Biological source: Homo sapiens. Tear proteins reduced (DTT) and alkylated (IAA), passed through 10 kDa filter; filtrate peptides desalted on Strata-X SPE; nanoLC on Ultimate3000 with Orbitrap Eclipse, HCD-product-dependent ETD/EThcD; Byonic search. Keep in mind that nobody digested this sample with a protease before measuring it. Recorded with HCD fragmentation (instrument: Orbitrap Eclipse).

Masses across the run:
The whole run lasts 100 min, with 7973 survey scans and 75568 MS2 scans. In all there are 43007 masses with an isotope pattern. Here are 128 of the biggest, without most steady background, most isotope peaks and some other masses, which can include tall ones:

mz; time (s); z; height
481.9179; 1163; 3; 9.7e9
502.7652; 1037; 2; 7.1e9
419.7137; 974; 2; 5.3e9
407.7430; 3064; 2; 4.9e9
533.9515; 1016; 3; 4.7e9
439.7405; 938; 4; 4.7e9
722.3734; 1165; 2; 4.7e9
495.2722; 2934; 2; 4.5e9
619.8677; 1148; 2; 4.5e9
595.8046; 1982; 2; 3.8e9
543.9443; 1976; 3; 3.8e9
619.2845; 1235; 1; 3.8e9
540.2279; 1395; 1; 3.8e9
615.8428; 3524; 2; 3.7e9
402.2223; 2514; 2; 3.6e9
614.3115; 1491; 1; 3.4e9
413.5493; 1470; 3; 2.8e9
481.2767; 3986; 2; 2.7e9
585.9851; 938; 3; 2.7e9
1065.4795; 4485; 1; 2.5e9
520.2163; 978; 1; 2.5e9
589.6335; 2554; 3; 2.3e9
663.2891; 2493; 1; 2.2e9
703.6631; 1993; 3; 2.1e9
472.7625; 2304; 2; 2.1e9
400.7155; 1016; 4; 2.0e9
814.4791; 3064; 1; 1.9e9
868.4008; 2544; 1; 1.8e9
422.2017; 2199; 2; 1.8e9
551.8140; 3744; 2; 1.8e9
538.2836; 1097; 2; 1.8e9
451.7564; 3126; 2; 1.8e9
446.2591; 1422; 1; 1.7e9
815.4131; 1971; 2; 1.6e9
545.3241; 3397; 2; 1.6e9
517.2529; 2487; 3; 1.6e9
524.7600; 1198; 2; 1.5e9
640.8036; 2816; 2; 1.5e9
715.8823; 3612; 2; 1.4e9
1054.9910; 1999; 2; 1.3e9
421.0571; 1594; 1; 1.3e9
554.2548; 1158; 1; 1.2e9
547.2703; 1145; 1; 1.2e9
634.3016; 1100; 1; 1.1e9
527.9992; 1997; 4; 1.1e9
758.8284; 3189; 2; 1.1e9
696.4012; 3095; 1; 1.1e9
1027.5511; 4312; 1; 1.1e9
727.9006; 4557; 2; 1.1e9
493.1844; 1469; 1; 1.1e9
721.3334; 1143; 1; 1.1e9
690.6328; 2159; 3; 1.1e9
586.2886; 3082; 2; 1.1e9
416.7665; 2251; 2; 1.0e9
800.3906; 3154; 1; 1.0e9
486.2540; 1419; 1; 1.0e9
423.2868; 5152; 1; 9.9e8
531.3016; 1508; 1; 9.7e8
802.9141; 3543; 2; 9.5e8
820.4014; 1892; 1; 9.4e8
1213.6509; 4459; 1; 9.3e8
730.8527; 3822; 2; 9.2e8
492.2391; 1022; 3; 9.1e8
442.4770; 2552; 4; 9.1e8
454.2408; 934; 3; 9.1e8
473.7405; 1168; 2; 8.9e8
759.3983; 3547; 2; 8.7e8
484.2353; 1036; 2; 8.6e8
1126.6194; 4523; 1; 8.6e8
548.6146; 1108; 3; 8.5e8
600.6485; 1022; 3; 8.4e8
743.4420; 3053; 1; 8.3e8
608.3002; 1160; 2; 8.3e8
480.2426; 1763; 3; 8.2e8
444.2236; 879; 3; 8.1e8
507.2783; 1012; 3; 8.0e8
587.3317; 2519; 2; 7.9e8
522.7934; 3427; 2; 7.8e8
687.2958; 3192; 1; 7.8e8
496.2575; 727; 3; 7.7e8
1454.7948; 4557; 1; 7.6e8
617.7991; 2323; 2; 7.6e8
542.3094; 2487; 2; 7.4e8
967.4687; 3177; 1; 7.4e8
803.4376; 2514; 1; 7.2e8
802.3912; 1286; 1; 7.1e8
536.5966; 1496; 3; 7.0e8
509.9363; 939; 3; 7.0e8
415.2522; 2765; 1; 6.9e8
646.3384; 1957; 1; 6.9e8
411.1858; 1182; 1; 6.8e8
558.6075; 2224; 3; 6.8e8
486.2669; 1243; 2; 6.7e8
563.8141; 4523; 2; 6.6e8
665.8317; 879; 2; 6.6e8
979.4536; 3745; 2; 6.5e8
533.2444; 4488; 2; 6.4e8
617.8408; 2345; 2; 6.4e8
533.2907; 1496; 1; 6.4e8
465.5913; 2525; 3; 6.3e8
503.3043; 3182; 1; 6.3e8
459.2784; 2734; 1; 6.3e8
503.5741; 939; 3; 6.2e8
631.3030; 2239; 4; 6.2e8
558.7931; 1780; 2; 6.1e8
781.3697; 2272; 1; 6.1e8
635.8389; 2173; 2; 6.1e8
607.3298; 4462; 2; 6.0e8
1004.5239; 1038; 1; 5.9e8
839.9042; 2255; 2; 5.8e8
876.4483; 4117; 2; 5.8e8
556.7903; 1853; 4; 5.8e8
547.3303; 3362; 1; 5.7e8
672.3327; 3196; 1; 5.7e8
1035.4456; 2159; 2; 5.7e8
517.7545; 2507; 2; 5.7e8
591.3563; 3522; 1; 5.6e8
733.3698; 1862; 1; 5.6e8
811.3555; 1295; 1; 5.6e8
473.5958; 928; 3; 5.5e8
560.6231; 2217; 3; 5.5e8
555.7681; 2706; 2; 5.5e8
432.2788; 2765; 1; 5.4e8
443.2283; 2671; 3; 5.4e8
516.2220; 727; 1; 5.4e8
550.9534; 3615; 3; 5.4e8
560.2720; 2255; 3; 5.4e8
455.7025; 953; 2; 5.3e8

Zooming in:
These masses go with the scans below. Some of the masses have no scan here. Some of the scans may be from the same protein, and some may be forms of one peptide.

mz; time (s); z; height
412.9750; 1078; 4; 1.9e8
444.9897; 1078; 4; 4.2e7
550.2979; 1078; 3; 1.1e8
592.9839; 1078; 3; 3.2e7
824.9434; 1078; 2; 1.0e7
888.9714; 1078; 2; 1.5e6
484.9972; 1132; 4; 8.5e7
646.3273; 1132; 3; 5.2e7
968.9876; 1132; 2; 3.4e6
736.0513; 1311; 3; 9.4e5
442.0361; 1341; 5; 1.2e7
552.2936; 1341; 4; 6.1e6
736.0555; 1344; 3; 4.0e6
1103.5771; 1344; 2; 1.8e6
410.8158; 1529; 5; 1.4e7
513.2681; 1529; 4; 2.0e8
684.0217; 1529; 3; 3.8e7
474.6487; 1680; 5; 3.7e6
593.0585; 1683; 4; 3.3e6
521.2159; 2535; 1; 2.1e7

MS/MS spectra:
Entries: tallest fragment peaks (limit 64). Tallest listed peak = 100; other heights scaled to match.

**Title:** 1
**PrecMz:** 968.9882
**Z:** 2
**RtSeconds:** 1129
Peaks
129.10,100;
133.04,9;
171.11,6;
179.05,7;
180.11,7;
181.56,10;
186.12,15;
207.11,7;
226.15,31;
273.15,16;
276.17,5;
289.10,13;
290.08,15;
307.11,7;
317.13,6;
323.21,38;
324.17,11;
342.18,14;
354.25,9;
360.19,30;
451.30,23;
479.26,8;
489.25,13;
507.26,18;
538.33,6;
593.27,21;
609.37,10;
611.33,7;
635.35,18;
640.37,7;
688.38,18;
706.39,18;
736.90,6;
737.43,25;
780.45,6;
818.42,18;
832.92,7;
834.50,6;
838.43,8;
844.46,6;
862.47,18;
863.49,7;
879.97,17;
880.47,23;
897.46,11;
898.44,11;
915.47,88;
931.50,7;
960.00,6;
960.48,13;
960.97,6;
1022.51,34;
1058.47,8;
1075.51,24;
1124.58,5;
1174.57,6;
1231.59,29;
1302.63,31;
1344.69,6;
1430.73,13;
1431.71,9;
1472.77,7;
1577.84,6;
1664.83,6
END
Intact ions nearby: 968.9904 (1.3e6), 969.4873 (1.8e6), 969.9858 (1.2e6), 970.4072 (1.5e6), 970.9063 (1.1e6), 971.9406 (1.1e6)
Assignment: SGKSFKAGVC[Carbamidomethyl]PPKKSAQC[Carbamidomethyl]
Match probability: 0.99
Assigned peaks: 133.04 = imm. C(cam); 179.05 = y1; 186.12 = internal GK; 226.15 = internal PK; 273.15 = b3; 276.17 = internal FK; 289.10 = y2-H2O; 290.08 = y2-NH3; 307.11 = y2; 317.13 = internal GVC[Carbamidomethyl]; 323.21 = internal PPK; 342.18 = b4-H2O; 354.25 = internal PKK; 360.19 = b4; 451.30 = internal PPKK; 479.26 = a5; 489.25 = b5-H2O; 507.26 = b5; 538.33 = internal PPKKS; 593.27 = y5; 609.37 = internal PPKKSA; 635.35 = b6; 640.37 = internal PKKSAQ; 688.38 = b7-H2O; 706.39 = b7; 736.90 = b14^2; 818.42 = y7; 832.92 = y15^2; 844.46 = b9-H2O; 862.47 = b9; 879.97 = b17^2; 880.47 = b17^2 13C; 897.46 = y8-H2O; 898.44 = y8-NH3; 915.47 = y8; 960.00 = precursor-H2O^2; 960.48 = precursor-NH3^2; 1022.51 = b10; 1058.47 = y9-NH3; 1075.51 = y9; 1174.57 = y10; 1231.59 = y11; 1302.63 = y12; 1344.69 = b13; 1430.73 = y13; 1664.83 = y15

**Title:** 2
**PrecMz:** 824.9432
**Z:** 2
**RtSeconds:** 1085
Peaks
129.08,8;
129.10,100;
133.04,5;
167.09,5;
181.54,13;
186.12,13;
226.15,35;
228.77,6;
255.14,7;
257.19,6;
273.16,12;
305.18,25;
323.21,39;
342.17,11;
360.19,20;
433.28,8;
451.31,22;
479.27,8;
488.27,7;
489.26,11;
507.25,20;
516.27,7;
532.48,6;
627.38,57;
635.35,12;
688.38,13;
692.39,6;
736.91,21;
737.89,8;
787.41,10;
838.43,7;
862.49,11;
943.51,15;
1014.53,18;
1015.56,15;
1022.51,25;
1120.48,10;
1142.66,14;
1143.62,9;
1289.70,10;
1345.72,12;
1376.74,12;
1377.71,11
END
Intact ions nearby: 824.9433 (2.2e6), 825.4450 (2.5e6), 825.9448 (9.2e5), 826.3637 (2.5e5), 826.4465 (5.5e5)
Against scan 1, this peptide measures about 288.09 Da lighter. Recurring here: that scan's b3, b4, b5, b6, b9, b10 and b14^2. Moved by the same mass: scan 1's y5 to 305.18 (y3 here), y8 to 627.38 (y6 here), y9 to 787.41 (y7 here), y11 to 943.51 (y9 here), y12 to 1014.53 (y10 here).
Assignment: SGKSFKAGVC[Carbamidomethyl]PPKKSA
Match probability: 0.99
Assigned peaks: 186.12 = internal GK; 226.15 = internal PK; 255.14 = b3-H2O; 273.16 = b3; 305.18 = y3; 323.21 = internal PPK; 342.17 = b4-H2O; 360.19 = b4; 433.28 = y4; 451.31 = internal PPKK; 507.25 = b5; 627.38 = y6; 635.35 = b6; 688.38 = b7-H2O; 736.91 = b14^2; 787.41 = y7; 862.49 = b9; 943.51 = y9; 1014.53 = y10; 1022.51 = b10; 1142.66 = y11; 1289.70 = y12; 1376.74 = y13

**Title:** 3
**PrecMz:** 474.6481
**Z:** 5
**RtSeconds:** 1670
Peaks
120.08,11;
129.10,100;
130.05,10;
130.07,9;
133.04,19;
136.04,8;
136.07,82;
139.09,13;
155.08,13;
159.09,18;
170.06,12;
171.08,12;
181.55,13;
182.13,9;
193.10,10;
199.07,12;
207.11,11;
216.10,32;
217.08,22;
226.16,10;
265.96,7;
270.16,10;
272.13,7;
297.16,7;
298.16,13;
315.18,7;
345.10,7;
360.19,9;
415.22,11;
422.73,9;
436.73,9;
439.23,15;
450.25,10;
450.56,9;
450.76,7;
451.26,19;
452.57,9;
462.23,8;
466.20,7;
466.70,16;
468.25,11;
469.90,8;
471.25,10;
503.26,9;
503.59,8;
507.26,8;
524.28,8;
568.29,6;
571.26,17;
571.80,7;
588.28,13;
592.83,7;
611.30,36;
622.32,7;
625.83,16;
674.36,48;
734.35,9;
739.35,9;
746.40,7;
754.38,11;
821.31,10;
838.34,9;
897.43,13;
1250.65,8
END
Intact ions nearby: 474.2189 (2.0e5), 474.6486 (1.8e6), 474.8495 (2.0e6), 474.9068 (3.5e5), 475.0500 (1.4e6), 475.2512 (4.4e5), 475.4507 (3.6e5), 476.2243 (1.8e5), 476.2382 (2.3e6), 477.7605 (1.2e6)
Relative to scan 1, the neutral mass is about 432.24 Da heavier. Shared peaks include that scan's b4 and b5. Moved by the same mass: that scan's y1 to 611.30 (y4 here), y2 to 739.35 (y5 here), y7 to 1250.65 (y10 here).
Assignment: SGKSFKAGVC[Carbamidomethyl]PPKKSAQC[Carbamidomethyl]LRY
Match probability: 0.90
Assigned peaks: 120.08 = imm. F; 133.04 = imm. C(cam); 136.07 = imm. Y; 360.19 = b4; 422.73 = b9-H2O^2; 471.25 = precursor-NH3^5; 503.26 = y12^3; 507.26 = b5; 611.30 = y4; 625.83 = y10^2; 674.36 = y11^2; 739.35 = y5; 754.38 = y12^2; 897.43 = y7; 1250.65 = y10

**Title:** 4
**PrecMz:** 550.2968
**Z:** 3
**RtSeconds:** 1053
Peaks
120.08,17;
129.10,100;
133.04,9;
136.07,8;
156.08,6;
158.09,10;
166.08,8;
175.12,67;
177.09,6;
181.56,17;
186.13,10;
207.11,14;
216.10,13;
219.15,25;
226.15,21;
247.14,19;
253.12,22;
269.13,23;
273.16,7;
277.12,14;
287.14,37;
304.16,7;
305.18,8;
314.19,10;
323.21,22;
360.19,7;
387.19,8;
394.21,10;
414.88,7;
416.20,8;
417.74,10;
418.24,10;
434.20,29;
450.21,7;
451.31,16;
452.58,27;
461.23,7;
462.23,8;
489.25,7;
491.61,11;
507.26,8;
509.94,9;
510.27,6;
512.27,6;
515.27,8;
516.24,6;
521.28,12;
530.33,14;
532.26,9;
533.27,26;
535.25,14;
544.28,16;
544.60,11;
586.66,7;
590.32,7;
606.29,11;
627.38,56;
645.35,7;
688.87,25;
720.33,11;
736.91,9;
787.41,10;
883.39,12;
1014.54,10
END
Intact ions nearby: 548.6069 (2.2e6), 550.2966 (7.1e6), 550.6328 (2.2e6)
Same neutral mass as scan 2, in a different charge state. Shared peaks include scan 2's b3, b4, b5, b14^2, y3, y6, y7 and y10.
Assignment: SGKSFKAGVC[Carbamidomethyl]PPKKSA
Match probability: 0.99
Assigned peaks: 120.08 = imm. F; 133.04 = imm. C(cam); 177.09 = y2; 273.16 = b3; 305.18 = y3; 314.19 = y6^2; 323.21 = internal PPK; 360.19 = b4; 394.21 = y7^2; 489.25 = b5-H2O; 507.26 = b5; 530.33 = y5; 627.38 = y6; 645.35 = y12^2; 688.87 = y13^2; 736.91 = b14^2; 787.41 = y7; 1014.54 = y10

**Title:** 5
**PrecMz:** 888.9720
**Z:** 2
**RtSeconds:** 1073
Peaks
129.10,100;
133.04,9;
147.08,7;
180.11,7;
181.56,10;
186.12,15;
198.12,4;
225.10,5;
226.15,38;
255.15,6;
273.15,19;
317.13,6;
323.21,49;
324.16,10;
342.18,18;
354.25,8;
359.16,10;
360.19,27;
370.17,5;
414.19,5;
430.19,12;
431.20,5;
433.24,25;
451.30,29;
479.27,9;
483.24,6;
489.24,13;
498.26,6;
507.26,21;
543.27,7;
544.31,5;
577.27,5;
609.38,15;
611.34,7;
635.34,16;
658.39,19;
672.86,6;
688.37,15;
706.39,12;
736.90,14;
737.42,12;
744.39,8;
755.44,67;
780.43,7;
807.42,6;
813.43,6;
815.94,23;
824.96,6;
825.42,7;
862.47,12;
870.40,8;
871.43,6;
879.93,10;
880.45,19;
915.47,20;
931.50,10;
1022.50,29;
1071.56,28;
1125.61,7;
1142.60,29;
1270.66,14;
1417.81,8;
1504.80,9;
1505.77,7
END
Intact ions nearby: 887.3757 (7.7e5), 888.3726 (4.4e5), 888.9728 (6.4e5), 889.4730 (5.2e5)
Relative to scan 2, the neutral mass is about 128.06 Da heavier. The peaks in common include scan 2's b3, b4, b5, b6, b9, b10 and b14^2. Shifted by that mass: scan 2's y3 to 433.24 (y4 here), y6 to 755.44 (y7 here), y7 to 915.47 (y8 here), y9 to 1071.56 (y10 here), y10 to 1142.60 (y11 here).
Assignment: SGKSFKAGVC[Carbamidomethyl]PPKKSAQ
Match probability: 0.99
Assigned peaks: 133.04 = imm. C(cam); 147.08 = y1; 186.12 = internal GK; 226.15 = internal PK; 255.15 = b3-H2O; 273.15 = b3; 317.13 = internal GVC[Carbamidomethyl]; 323.21 = internal PPK; 342.18 = b4-H2O; 354.25 = internal PKK; 360.19 = b4; 433.24 = y4; 451.30 = internal PPKK; 483.24 = internal C[Carbamidomethyl]PPK; 489.24 = b5-H2O; 507.26 = b5; 544.31 = y5-NH3; 635.34 = b6; 658.39 = y6; 672.86 = b13^2; 688.37 = b7-H2O; 706.39 = b7; 736.90 = b14^2; 737.42 = y7-H2O; 744.39 = y14-NH3^2; 755.44 = y7; 780.43 = b15^2; 807.42 = b16-NH3^2; 815.94 = b16^2; 862.47 = b9; 880.45 = precursor-NH3^2; 915.47 = y8; 1022.50 = b10; 1071.56 = y10; 1142.60 = y11; 1504.80 = y14

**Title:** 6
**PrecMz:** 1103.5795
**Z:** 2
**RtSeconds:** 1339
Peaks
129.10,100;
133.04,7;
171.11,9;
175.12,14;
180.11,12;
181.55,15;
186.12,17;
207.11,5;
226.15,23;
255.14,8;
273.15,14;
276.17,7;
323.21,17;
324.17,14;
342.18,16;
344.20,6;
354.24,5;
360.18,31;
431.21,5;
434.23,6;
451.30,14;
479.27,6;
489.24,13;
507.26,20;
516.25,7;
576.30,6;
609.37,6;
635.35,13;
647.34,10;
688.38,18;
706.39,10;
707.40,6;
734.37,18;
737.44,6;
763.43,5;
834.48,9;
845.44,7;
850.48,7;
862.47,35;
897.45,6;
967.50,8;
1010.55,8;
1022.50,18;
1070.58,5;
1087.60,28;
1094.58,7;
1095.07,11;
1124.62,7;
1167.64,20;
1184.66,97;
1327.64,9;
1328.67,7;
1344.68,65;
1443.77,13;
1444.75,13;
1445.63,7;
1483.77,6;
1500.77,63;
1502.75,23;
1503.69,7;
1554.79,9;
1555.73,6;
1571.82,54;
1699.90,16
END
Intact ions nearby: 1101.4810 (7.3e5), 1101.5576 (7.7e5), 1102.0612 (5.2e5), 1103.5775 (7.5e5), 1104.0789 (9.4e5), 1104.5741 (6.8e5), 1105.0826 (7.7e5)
Against scan 3, this peptide measures about 163.06 Da lighter. Shared peaks include scan 3's b4 and b5. Moved by the same mass: scan 3's y5 to 576.30 (y4 here), y7 to 734.37 (y6 here), y10 to 1087.60 (y9 here).
Assignment: SGKSFKAGVC[Carbamidomethyl]PPKKSAQC[Carbamidomethyl]LR
Match probability: 0.99
Assigned peaks: 133.04 = imm. C(cam); 175.12 = y1; 186.12 = internal GK; 226.15 = internal PK; 255.14 = b3-H2O; 273.15 = b3; 276.17 = internal FK; 323.21 = internal PPK; 342.18 = b4-H2O; 360.18 = b4; 431.21 = y3-NH3; 451.30 = internal PPKK; 489.24 = b5-H2O; 507.26 = b5; 576.30 = y4; 609.37 = internal PPKKSA; 635.35 = b6; 647.34 = y5; 688.38 = b7-H2O; 706.39 = b7; 734.37 = y6; 834.48 = a9; 845.44 = b9-NH3; 862.47 = b9; 967.50 = y17^2; 1022.50 = b10; 1070.58 = y9-NH3; 1087.60 = y9; 1094.58 = precursor-H2O^2; 1095.07 = precursor-NH3^2; 1167.64 = y10-NH3; 1184.66 = y10; 1327.64 = y11-NH3; 1344.68 = b13; 1443.77 = y12; 1483.77 = y13-NH3; 1500.77 = y13; 1554.79 = y14-NH3; 1571.82 = y14; 1699.90 = y15

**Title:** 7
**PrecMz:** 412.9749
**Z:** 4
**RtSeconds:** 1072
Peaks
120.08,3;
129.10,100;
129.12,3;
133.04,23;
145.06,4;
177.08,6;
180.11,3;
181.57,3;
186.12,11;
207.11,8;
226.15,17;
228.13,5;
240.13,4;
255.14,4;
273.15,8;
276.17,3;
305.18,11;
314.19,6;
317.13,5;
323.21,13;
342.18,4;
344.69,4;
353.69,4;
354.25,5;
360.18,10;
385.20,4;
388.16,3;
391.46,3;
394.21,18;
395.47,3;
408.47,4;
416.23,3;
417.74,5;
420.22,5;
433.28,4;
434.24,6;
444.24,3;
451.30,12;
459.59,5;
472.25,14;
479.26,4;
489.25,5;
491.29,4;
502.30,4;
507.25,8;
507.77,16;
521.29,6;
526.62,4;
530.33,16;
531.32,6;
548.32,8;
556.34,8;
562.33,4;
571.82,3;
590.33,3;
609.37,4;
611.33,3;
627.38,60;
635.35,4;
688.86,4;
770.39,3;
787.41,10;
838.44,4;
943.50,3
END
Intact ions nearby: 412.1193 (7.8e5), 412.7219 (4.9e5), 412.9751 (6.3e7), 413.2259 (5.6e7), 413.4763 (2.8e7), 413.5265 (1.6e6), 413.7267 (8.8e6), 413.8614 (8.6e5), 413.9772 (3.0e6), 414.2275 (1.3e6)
The same neutral mass as scan 2, in a different charge state and at about the same time. Shared peaks include that scan's b4, b5, b6, y3, y4, y6, y7 and y9.
Assignment: SGKSFKAGVC[Carbamidomethyl]PPKKSA
Match probability: 0.99
Assigned peaks: 120.08 = imm. F; 133.04 = imm. C(cam); 145.06 = b2; 177.08 = y2; 186.12 = internal GK; 226.15 = internal PK; 228.13 = internal AGV; 255.14 = b8^3; 273.15 = b3; 276.17 = internal FK; 305.18 = y3; 314.19 = y6^2; 317.13 = internal GVC[Carbamidomethyl]; 323.21 = internal PPK; 342.18 = b4-H2O; 344.69 = b7-H2O^2; 353.69 = b7^2; 354.25 = internal PKK; 360.18 = b4; 385.20 = y7-H2O^2; 388.16 = internal AGVC[Carbamidomethyl]; 394.21 = y7^2; 408.47 = precursor-H2O^4; 420.22 = internal GKSF; 433.28 = y4; 451.30 = internal PPKK; 459.59 = y13^3; 472.25 = y9^2; 479.26 = a5; 489.25 = b5-H2O; 507.25 = b5; 507.77 = y10^2; 521.29 = y15^3; 530.33 = y5; 571.82 = y11^2; 609.37 = y6-H2O; 627.38 = y6; 635.35 = b6; 688.86 = y13^2; 770.39 = y7-NH3; 787.41 = y7; 943.50 = y9

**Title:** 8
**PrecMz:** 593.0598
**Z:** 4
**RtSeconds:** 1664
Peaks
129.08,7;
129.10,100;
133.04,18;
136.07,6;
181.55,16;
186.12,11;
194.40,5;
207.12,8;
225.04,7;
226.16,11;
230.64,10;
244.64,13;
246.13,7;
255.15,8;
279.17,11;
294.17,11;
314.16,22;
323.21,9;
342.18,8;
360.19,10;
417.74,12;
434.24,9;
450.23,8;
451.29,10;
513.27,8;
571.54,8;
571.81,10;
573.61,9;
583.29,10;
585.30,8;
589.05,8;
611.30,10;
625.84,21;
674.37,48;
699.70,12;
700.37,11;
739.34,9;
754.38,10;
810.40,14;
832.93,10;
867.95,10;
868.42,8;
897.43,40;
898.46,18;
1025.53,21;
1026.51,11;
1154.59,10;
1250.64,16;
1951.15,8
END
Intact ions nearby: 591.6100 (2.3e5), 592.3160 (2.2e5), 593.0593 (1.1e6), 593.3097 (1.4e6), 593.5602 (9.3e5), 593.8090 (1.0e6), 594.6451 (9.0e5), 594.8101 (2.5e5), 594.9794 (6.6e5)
The same neutral mass as scan 3, in a different charge state and at about the same time. The peaks in common include that scan's b4, y4, y7, y10^2, y11^2 and y12^2.
Assignment: SGKSFKAGVC[Carbamidomethyl]PPKKSAQC[Carbamidomethyl]LRY
Match probability: 0.99
Assigned peaks: 133.04 = imm. C(cam); 136.07 = imm. Y; 255.15 = b3-H2O; 323.21 = internal PPK; 342.18 = b4-H2O; 360.19 = b4; 434.24 = y3-NH3; 611.30 = y4; 625.84 = y10^2; 674.37 = y11^2; 699.70 = y18^3; 754.38 = y12^2; 810.40 = y6; 867.95 = y15^2; 897.43 = y7; 1025.53 = y8

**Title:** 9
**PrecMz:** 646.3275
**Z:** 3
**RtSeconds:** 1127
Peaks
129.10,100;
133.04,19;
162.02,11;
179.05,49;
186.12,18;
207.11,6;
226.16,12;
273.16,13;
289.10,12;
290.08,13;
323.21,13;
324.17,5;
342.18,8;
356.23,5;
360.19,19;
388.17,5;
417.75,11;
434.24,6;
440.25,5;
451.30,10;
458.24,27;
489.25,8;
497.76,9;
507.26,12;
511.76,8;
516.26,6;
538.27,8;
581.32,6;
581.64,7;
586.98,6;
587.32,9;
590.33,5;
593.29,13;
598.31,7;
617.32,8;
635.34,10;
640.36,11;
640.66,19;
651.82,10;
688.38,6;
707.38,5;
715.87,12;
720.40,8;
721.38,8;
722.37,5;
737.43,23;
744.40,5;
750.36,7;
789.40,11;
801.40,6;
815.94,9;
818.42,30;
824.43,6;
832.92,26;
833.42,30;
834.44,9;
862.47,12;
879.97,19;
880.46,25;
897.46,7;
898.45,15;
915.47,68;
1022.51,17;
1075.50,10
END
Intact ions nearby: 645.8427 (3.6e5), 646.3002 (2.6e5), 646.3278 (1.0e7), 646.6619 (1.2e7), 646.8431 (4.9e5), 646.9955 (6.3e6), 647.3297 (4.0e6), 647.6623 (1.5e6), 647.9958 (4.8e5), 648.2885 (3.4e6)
The same neutral mass as scan 1, at another charge and at about the same time. The peaks in common include that scan's b9, b10, b17^2, y1, y7, y8, y9 and y15^2.
Assignment: SGKSFKAGVC[Carbamidomethyl]PPKKSAQC[Carbamidomethyl]
Match probability: 0.99
Assigned peaks: 133.04 = imm. C(cam); 179.05 = y1; 186.12 = internal GK; 226.16 = internal PK; 273.16 = b3; 289.10 = y2-H2O; 290.08 = y2-NH3; 323.21 = internal PPK; 342.18 = b4-H2O; 356.23 = internal KAGV; 360.19 = b4; 434.24 = internal SFKA; 451.30 = internal PPKK; 458.24 = y8^2; 489.25 = b5-H2O; 507.26 = b5; 511.76 = b10^2; 598.31 = y16^3; 617.32 = y17^3; 640.66 = precursor-NH3^3; 651.82 = y12^2; 688.38 = b7-H2O; 715.87 = y13^2; 789.40 = y14^2; 801.40 = y7-NH3; 815.94 = b16^2; 818.42 = y7; 832.92 = y15^2; 833.42 = y15^2 13C; 862.47 = b9; 879.97 = b17^2; 897.46 = y8-H2O; 898.45 = y8-NH3; 915.47 = y8; 1022.51 = b10; 1075.50 = y9

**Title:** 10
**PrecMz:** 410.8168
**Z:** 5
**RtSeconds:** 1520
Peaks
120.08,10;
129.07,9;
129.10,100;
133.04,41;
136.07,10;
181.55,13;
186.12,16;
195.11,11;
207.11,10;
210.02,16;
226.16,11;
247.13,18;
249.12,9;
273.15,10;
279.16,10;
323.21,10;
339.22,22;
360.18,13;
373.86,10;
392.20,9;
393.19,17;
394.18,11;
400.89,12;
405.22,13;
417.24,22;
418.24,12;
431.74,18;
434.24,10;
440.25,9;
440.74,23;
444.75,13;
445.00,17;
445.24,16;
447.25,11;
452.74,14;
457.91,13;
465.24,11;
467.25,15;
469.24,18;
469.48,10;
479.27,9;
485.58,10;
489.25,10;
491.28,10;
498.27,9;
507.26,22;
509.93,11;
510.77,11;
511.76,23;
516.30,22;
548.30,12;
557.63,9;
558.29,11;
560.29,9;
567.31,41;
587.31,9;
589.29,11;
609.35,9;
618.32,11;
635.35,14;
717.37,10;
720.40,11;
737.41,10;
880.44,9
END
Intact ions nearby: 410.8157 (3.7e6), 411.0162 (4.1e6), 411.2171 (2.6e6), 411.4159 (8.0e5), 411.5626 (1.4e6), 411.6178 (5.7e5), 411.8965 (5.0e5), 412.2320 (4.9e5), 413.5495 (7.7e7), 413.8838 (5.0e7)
Compared with scan 1, the neutral mass is about 113.09 Da heavier. Recurring here: scan 1's b3, b4, b5 and b6.
Assignment: SGKSFKAGVC[Carbamidomethyl]PPKKSAQC[Carbamidomethyl]L
Match probability: 0.85
Assigned peaks: 120.08 = imm. F; 273.15 = b3; 360.18 = b4; 373.86 = b11^3; 431.74 = b9^2; 489.25 = b5-H2O; 507.26 = b5; 511.76 = b10^2; 560.29 = b11^2; 618.32 = b6-NH3; 635.35 = b6; 880.44 = y16-H2O^2

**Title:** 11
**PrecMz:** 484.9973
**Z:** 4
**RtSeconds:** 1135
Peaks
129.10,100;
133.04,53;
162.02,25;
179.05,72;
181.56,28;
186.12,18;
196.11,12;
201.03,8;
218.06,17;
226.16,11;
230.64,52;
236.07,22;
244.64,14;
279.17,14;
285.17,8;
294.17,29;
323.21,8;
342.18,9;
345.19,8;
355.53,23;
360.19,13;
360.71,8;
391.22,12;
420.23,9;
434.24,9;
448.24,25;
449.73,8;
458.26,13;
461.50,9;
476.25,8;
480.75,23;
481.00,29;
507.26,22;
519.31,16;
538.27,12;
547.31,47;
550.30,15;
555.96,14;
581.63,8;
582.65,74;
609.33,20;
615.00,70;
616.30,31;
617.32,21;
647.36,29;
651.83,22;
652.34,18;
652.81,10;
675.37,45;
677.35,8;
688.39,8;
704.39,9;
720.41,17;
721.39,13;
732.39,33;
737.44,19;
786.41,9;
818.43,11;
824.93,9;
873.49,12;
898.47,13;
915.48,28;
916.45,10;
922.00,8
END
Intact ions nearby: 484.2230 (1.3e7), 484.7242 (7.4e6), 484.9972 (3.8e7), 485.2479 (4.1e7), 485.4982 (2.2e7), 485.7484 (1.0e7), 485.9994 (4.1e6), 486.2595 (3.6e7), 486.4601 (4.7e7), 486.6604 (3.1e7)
The same neutral mass as scan 9, in a different charge state and at about the same time. Recurring here: that scan's b4, b5, y1, y7, y8, y12^2 and y17^3.
Assignment: SGKSFKAGVC[Carbamidomethyl]PPKKSAQC[Carbamidomethyl]
Match probability: 0.90
Assigned peaks: 133.04 = imm. C(cam); 179.05 = y1; 342.18 = b4-H2O; 345.19 = b7-NH3^2; 360.19 = b4; 449.73 = y8-NH3^2; 480.75 = precursor-NH3^4; 481.00 = precursor-NH3^4 13C; 507.26 = b5; 616.30 = y11^2; 617.32 = y17^3; 651.83 = y12^2; 688.39 = b7-H2O; 818.43 = y7; 898.47 = y8-NH3; 915.48 = y8

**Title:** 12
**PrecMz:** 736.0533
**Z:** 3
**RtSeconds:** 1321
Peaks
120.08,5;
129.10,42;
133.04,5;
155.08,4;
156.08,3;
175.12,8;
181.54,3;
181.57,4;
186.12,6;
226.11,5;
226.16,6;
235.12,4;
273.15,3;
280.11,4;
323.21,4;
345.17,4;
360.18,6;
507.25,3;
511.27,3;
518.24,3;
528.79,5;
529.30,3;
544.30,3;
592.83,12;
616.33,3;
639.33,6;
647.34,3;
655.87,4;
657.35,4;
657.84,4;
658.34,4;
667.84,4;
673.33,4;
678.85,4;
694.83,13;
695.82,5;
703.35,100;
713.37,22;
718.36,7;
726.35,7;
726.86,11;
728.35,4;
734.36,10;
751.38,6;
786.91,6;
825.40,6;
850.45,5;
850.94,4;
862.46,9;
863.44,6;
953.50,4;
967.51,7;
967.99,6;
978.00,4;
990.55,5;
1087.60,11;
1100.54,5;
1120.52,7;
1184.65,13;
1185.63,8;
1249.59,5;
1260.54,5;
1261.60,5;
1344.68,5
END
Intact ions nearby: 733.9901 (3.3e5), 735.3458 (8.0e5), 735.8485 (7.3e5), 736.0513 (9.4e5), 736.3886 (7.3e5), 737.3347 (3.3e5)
Same neutral mass as scan 6, in a different charge state and at about the same time. Shared peaks include scan 6's b9, b13, y1, y5, y6, y9, y10 and y17^2.
Assignment: SGKSFKAGVC[Carbamidomethyl]PPKKSAQC[Carbamidomethyl]LR
Match probability: 0.99
Assigned peaks: 120.08 = imm. F; 133.04 = imm. C(cam); 175.12 = y1; 273.15 = b3; 360.18 = b4; 507.25 = b5; 544.30 = y9^2; 592.83 = y10^2; 647.34 = y5; 713.37 = y12-H2O^2; 734.36 = y6; 850.45 = y15^2; 862.46 = b9; 967.51 = y17^2; 990.55 = y8; 1087.60 = y9; 1184.65 = y10; 1344.68 = b13

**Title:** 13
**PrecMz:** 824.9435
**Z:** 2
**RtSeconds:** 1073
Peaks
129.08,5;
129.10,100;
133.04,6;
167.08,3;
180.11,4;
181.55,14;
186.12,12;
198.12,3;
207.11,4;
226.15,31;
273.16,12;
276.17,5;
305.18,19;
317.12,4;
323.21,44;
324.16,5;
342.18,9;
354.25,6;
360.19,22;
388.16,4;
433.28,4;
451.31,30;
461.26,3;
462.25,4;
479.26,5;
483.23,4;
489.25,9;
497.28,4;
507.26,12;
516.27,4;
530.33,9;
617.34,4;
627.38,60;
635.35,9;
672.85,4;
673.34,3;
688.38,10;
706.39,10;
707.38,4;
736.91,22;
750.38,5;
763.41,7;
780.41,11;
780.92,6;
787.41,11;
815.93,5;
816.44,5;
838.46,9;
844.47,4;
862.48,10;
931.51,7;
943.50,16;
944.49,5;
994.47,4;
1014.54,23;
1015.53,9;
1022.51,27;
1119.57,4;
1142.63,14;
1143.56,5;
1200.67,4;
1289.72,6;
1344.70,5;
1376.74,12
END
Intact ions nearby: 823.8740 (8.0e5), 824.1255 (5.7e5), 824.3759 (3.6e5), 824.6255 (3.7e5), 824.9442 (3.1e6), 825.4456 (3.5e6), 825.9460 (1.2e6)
Same precursor as scan 2 and at about the same time. The peaks in common include scan 2's y3, y4, y6, y7, y9, y10, y12 and y13.
Assignment: SGKSFKAGVC[Carbamidomethyl]PPKKSA
Match probability: 0.99
Assigned peaks: 133.04 = imm. C(cam); 186.12 = internal GK; 226.15 = internal PK; 273.16 = b3; 276.17 = internal FK; 305.18 = y3; 323.21 = internal PPK; 342.18 = b4-H2O; 354.25 = internal PKK; 360.19 = b4; 388.16 = internal AGVC[Carbamidomethyl]; 433.28 = y4; 451.31 = internal PPKK; 479.26 = a5; 489.25 = b5-H2O; 507.26 = b5; 530.33 = y5; 617.34 = b6-H2O; 627.38 = y6; 635.35 = b6; 672.85 = b13^2; 688.38 = b7-H2O; 706.39 = b7; 736.91 = b14^2; 763.41 = b8; 787.41 = y7; 815.93 = precursor-H2O^2; 844.47 = b9-H2O; 862.48 = b9; 943.50 = y9; 1014.54 = y10; 1022.51 = b10; 1119.57 = b11; 1142.63 = y11; 1289.72 = y12; 1344.70 = b13; 1376.74 = y13

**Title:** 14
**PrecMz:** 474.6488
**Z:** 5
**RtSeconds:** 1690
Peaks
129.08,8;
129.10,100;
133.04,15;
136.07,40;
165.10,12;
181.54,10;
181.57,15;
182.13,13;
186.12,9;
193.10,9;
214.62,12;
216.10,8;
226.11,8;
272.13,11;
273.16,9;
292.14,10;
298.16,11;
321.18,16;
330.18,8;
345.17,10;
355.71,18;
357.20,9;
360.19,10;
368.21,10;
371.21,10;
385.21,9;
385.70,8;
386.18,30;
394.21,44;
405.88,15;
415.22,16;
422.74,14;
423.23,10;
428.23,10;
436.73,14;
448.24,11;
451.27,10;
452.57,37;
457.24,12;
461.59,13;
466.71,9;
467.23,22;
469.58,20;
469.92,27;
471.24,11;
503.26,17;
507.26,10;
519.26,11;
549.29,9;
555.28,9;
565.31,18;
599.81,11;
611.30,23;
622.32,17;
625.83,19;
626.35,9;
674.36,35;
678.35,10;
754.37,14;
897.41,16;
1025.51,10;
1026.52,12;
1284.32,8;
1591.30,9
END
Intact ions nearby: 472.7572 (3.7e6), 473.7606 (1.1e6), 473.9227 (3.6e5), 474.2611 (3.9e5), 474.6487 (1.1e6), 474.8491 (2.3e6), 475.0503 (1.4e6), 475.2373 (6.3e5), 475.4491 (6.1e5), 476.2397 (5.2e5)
Same neutral mass as scan 8, at another charge and at about the same time. Shared peaks include that scan's b4, y4, y7, y8, y10^2, y11^2 and y12^2.
Assignment: SGKSFKAGVC[Carbamidomethyl]PPKKSAQC[Carbamidomethyl]LRY
Match probability: 0.99
Assigned peaks: 133.04 = imm. C(cam); 136.07 = imm. Y; 273.16 = b3; 360.19 = b4; 385.21 = y9^3; 422.74 = b9-H2O^2; 423.23 = b9-NH3^2; 451.27 = y3; 457.24 = y20^5; 471.24 = precursor-NH3^5; 503.26 = y12^3; 507.26 = b5; 555.28 = y14^3; 599.81 = b12-H2O^2; 611.30 = y4; 625.83 = y10^2; 674.36 = y11^2; 754.37 = y12^2; 897.41 = y7; 1025.51 = y8

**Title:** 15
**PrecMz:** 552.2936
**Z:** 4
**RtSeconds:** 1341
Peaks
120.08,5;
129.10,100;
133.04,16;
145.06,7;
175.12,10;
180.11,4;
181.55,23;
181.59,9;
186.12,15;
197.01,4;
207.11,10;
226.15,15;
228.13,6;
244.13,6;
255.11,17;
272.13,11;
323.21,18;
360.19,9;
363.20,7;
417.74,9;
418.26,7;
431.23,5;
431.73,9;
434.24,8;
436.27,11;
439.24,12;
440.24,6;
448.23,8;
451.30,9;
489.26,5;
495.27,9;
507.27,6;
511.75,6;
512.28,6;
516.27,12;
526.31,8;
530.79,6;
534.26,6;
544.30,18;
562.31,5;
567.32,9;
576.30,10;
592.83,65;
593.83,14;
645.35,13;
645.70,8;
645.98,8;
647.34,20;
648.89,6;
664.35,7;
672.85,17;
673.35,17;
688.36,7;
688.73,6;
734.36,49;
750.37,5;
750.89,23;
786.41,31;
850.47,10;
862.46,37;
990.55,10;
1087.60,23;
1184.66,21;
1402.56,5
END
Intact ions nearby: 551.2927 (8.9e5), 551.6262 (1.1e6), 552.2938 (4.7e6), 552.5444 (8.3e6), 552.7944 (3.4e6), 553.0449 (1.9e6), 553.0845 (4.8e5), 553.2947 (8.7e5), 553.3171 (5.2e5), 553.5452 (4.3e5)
The same neutral mass as scan 6, in a different charge state and at about the same time. Recurring here: that scan's b4, y1, y4, y5, y6, y9 and y10.
Assignment: SGKSFKAGVC[Carbamidomethyl]PPKKSAQC[Carbamidomethyl]LR
Match probability: 0.99
Assigned peaks: 120.08 = imm. F; 133.04 = imm. C(cam); 145.06 = b2; 175.12 = y1; 186.12 = internal GK; 226.15 = internal PK; 323.21 = internal PPK; 360.19 = b4; 431.73 = y7^2; 434.24 = internal SFKA; 448.23 = y3; 451.30 = internal PPKK; 544.30 = y9^2; 567.32 = y15^3; 576.30 = y4; 592.83 = y10^2; 645.35 = y17^3; 647.34 = y5; 664.35 = b13-NH3^2; 672.85 = b13^2; 673.35 = b13^2 13C; 734.36 = y6; 750.89 = y13^2; 786.41 = y14^2; 850.47 = y15^2; 862.46 = y7; 990.55 = y8; 1087.60 = y9; 1184.66 = y10

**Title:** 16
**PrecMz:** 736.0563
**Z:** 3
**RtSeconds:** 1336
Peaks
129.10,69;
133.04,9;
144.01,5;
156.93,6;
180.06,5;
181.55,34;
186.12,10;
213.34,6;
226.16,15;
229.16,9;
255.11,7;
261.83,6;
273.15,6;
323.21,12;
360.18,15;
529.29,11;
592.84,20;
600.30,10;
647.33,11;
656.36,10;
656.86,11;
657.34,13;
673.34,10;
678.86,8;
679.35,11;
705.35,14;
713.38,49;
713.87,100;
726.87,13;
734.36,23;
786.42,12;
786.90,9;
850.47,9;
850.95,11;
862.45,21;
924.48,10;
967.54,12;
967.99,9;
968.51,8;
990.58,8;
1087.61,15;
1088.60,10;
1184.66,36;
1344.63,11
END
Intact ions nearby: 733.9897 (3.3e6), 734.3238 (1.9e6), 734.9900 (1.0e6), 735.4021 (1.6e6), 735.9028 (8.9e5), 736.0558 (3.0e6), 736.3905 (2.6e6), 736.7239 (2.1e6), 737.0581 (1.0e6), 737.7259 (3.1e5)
The same neutral mass as scan 15, in a different charge state and at about the same time. The peaks in common include scan 15's y5, y6, y7, y9, y10, y10^2, y14^2 and y15^2.
Assignment: SGKSFKAGVC[Carbamidomethyl]PPKKSAQC[Carbamidomethyl]LR
Match probability: 0.90
Assigned peaks: 186.12 = internal GK; 273.15 = b3; 323.21 = internal PPK; 360.18 = b4; 592.84 = y10^2; 600.30 = b12-NH3^2; 647.33 = y5; 713.38 = y12-H2O^2; 713.87 = y12-NH3^2; 734.36 = y6; 786.42 = y14^2; 850.47 = y15^2; 862.45 = y7; 1087.61 = y9; 1184.66 = y10

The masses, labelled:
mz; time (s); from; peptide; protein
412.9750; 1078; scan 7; SGKSFKAGVC[Carbamidomethyl]PPKKSA; SLPI
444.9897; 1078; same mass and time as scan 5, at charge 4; SGKSFKAGVC[Carbamidomethyl]PPKKSAQ; SLPI
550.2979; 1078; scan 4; SGKSFKAGVC[Carbamidomethyl]PPKKSA; SLPI
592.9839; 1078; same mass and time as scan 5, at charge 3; SGKSFKAGVC[Carbamidomethyl]PPKKSAQ; SLPI
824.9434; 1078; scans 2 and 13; SGKSFKAGVC[Carbamidomethyl]PPKKSA; SLPI
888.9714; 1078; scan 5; SGKSFKAGVC[Carbamidomethyl]PPKKSAQ; SLPI
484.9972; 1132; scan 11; SGKSFKAGVC[Carbamidomethyl]PPKKSAQC[Carbamidomethyl]; SLPI
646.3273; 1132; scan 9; SGKSFKAGVC[Carbamidomethyl]PPKKSAQC[Carbamidomethyl]; SLPI
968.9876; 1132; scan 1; SGKSFKAGVC[Carbamidomethyl]PPKKSAQC[Carbamidomethyl]; SLPI
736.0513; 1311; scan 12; SGKSFKAGVC[Carbamidomethyl]PPKKSAQC[Carbamidomethyl]LR; SLPI
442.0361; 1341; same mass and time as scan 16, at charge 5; SGKSFKAGVC[Carbamidomethyl]PPKKSAQC[Carbamidomethyl]LR; SLPI
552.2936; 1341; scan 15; SGKSFKAGVC[Carbamidomethyl]PPKKSAQC[Carbamidomethyl]LR; SLPI
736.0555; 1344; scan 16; SGKSFKAGVC[Carbamidomethyl]PPKKSAQC[Carbamidomethyl]LR; SLPI
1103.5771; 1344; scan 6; SGKSFKAGVC[Carbamidomethyl]PPKKSAQC[Carbamidomethyl]LR; SLPI
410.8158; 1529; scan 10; SGKSFKAGVC[Carbamidomethyl]PPKKSAQC[Carbamidomethyl]L; SLPI
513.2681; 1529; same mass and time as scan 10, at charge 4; SGKSFKAGVC[Carbamidomethyl]PPKKSAQC[Carbamidomethyl]L; SLPI
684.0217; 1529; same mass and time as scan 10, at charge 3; SGKSFKAGVC[Carbamidomethyl]PPKKSAQC[Carbamidomethyl]L; SLPI
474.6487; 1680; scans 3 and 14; SGKSFKAGVC[Carbamidomethyl]PPKKSAQC[Carbamidomethyl]LRY; SLPI
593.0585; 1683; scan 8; SGKSFKAGVC[Carbamidomethyl]PPKKSAQC[Carbamidomethyl]LRY; SLPI
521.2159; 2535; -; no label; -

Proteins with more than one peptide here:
- Scans 1, 2, 3, 4, 5, 6, 7, 8, 9, 10, 11, 12, 13, 14, 15 and 16: 6 peptides of Antileukoproteinase (SLPI, P03973). These scans cover residues 26-46 of its 132 residues.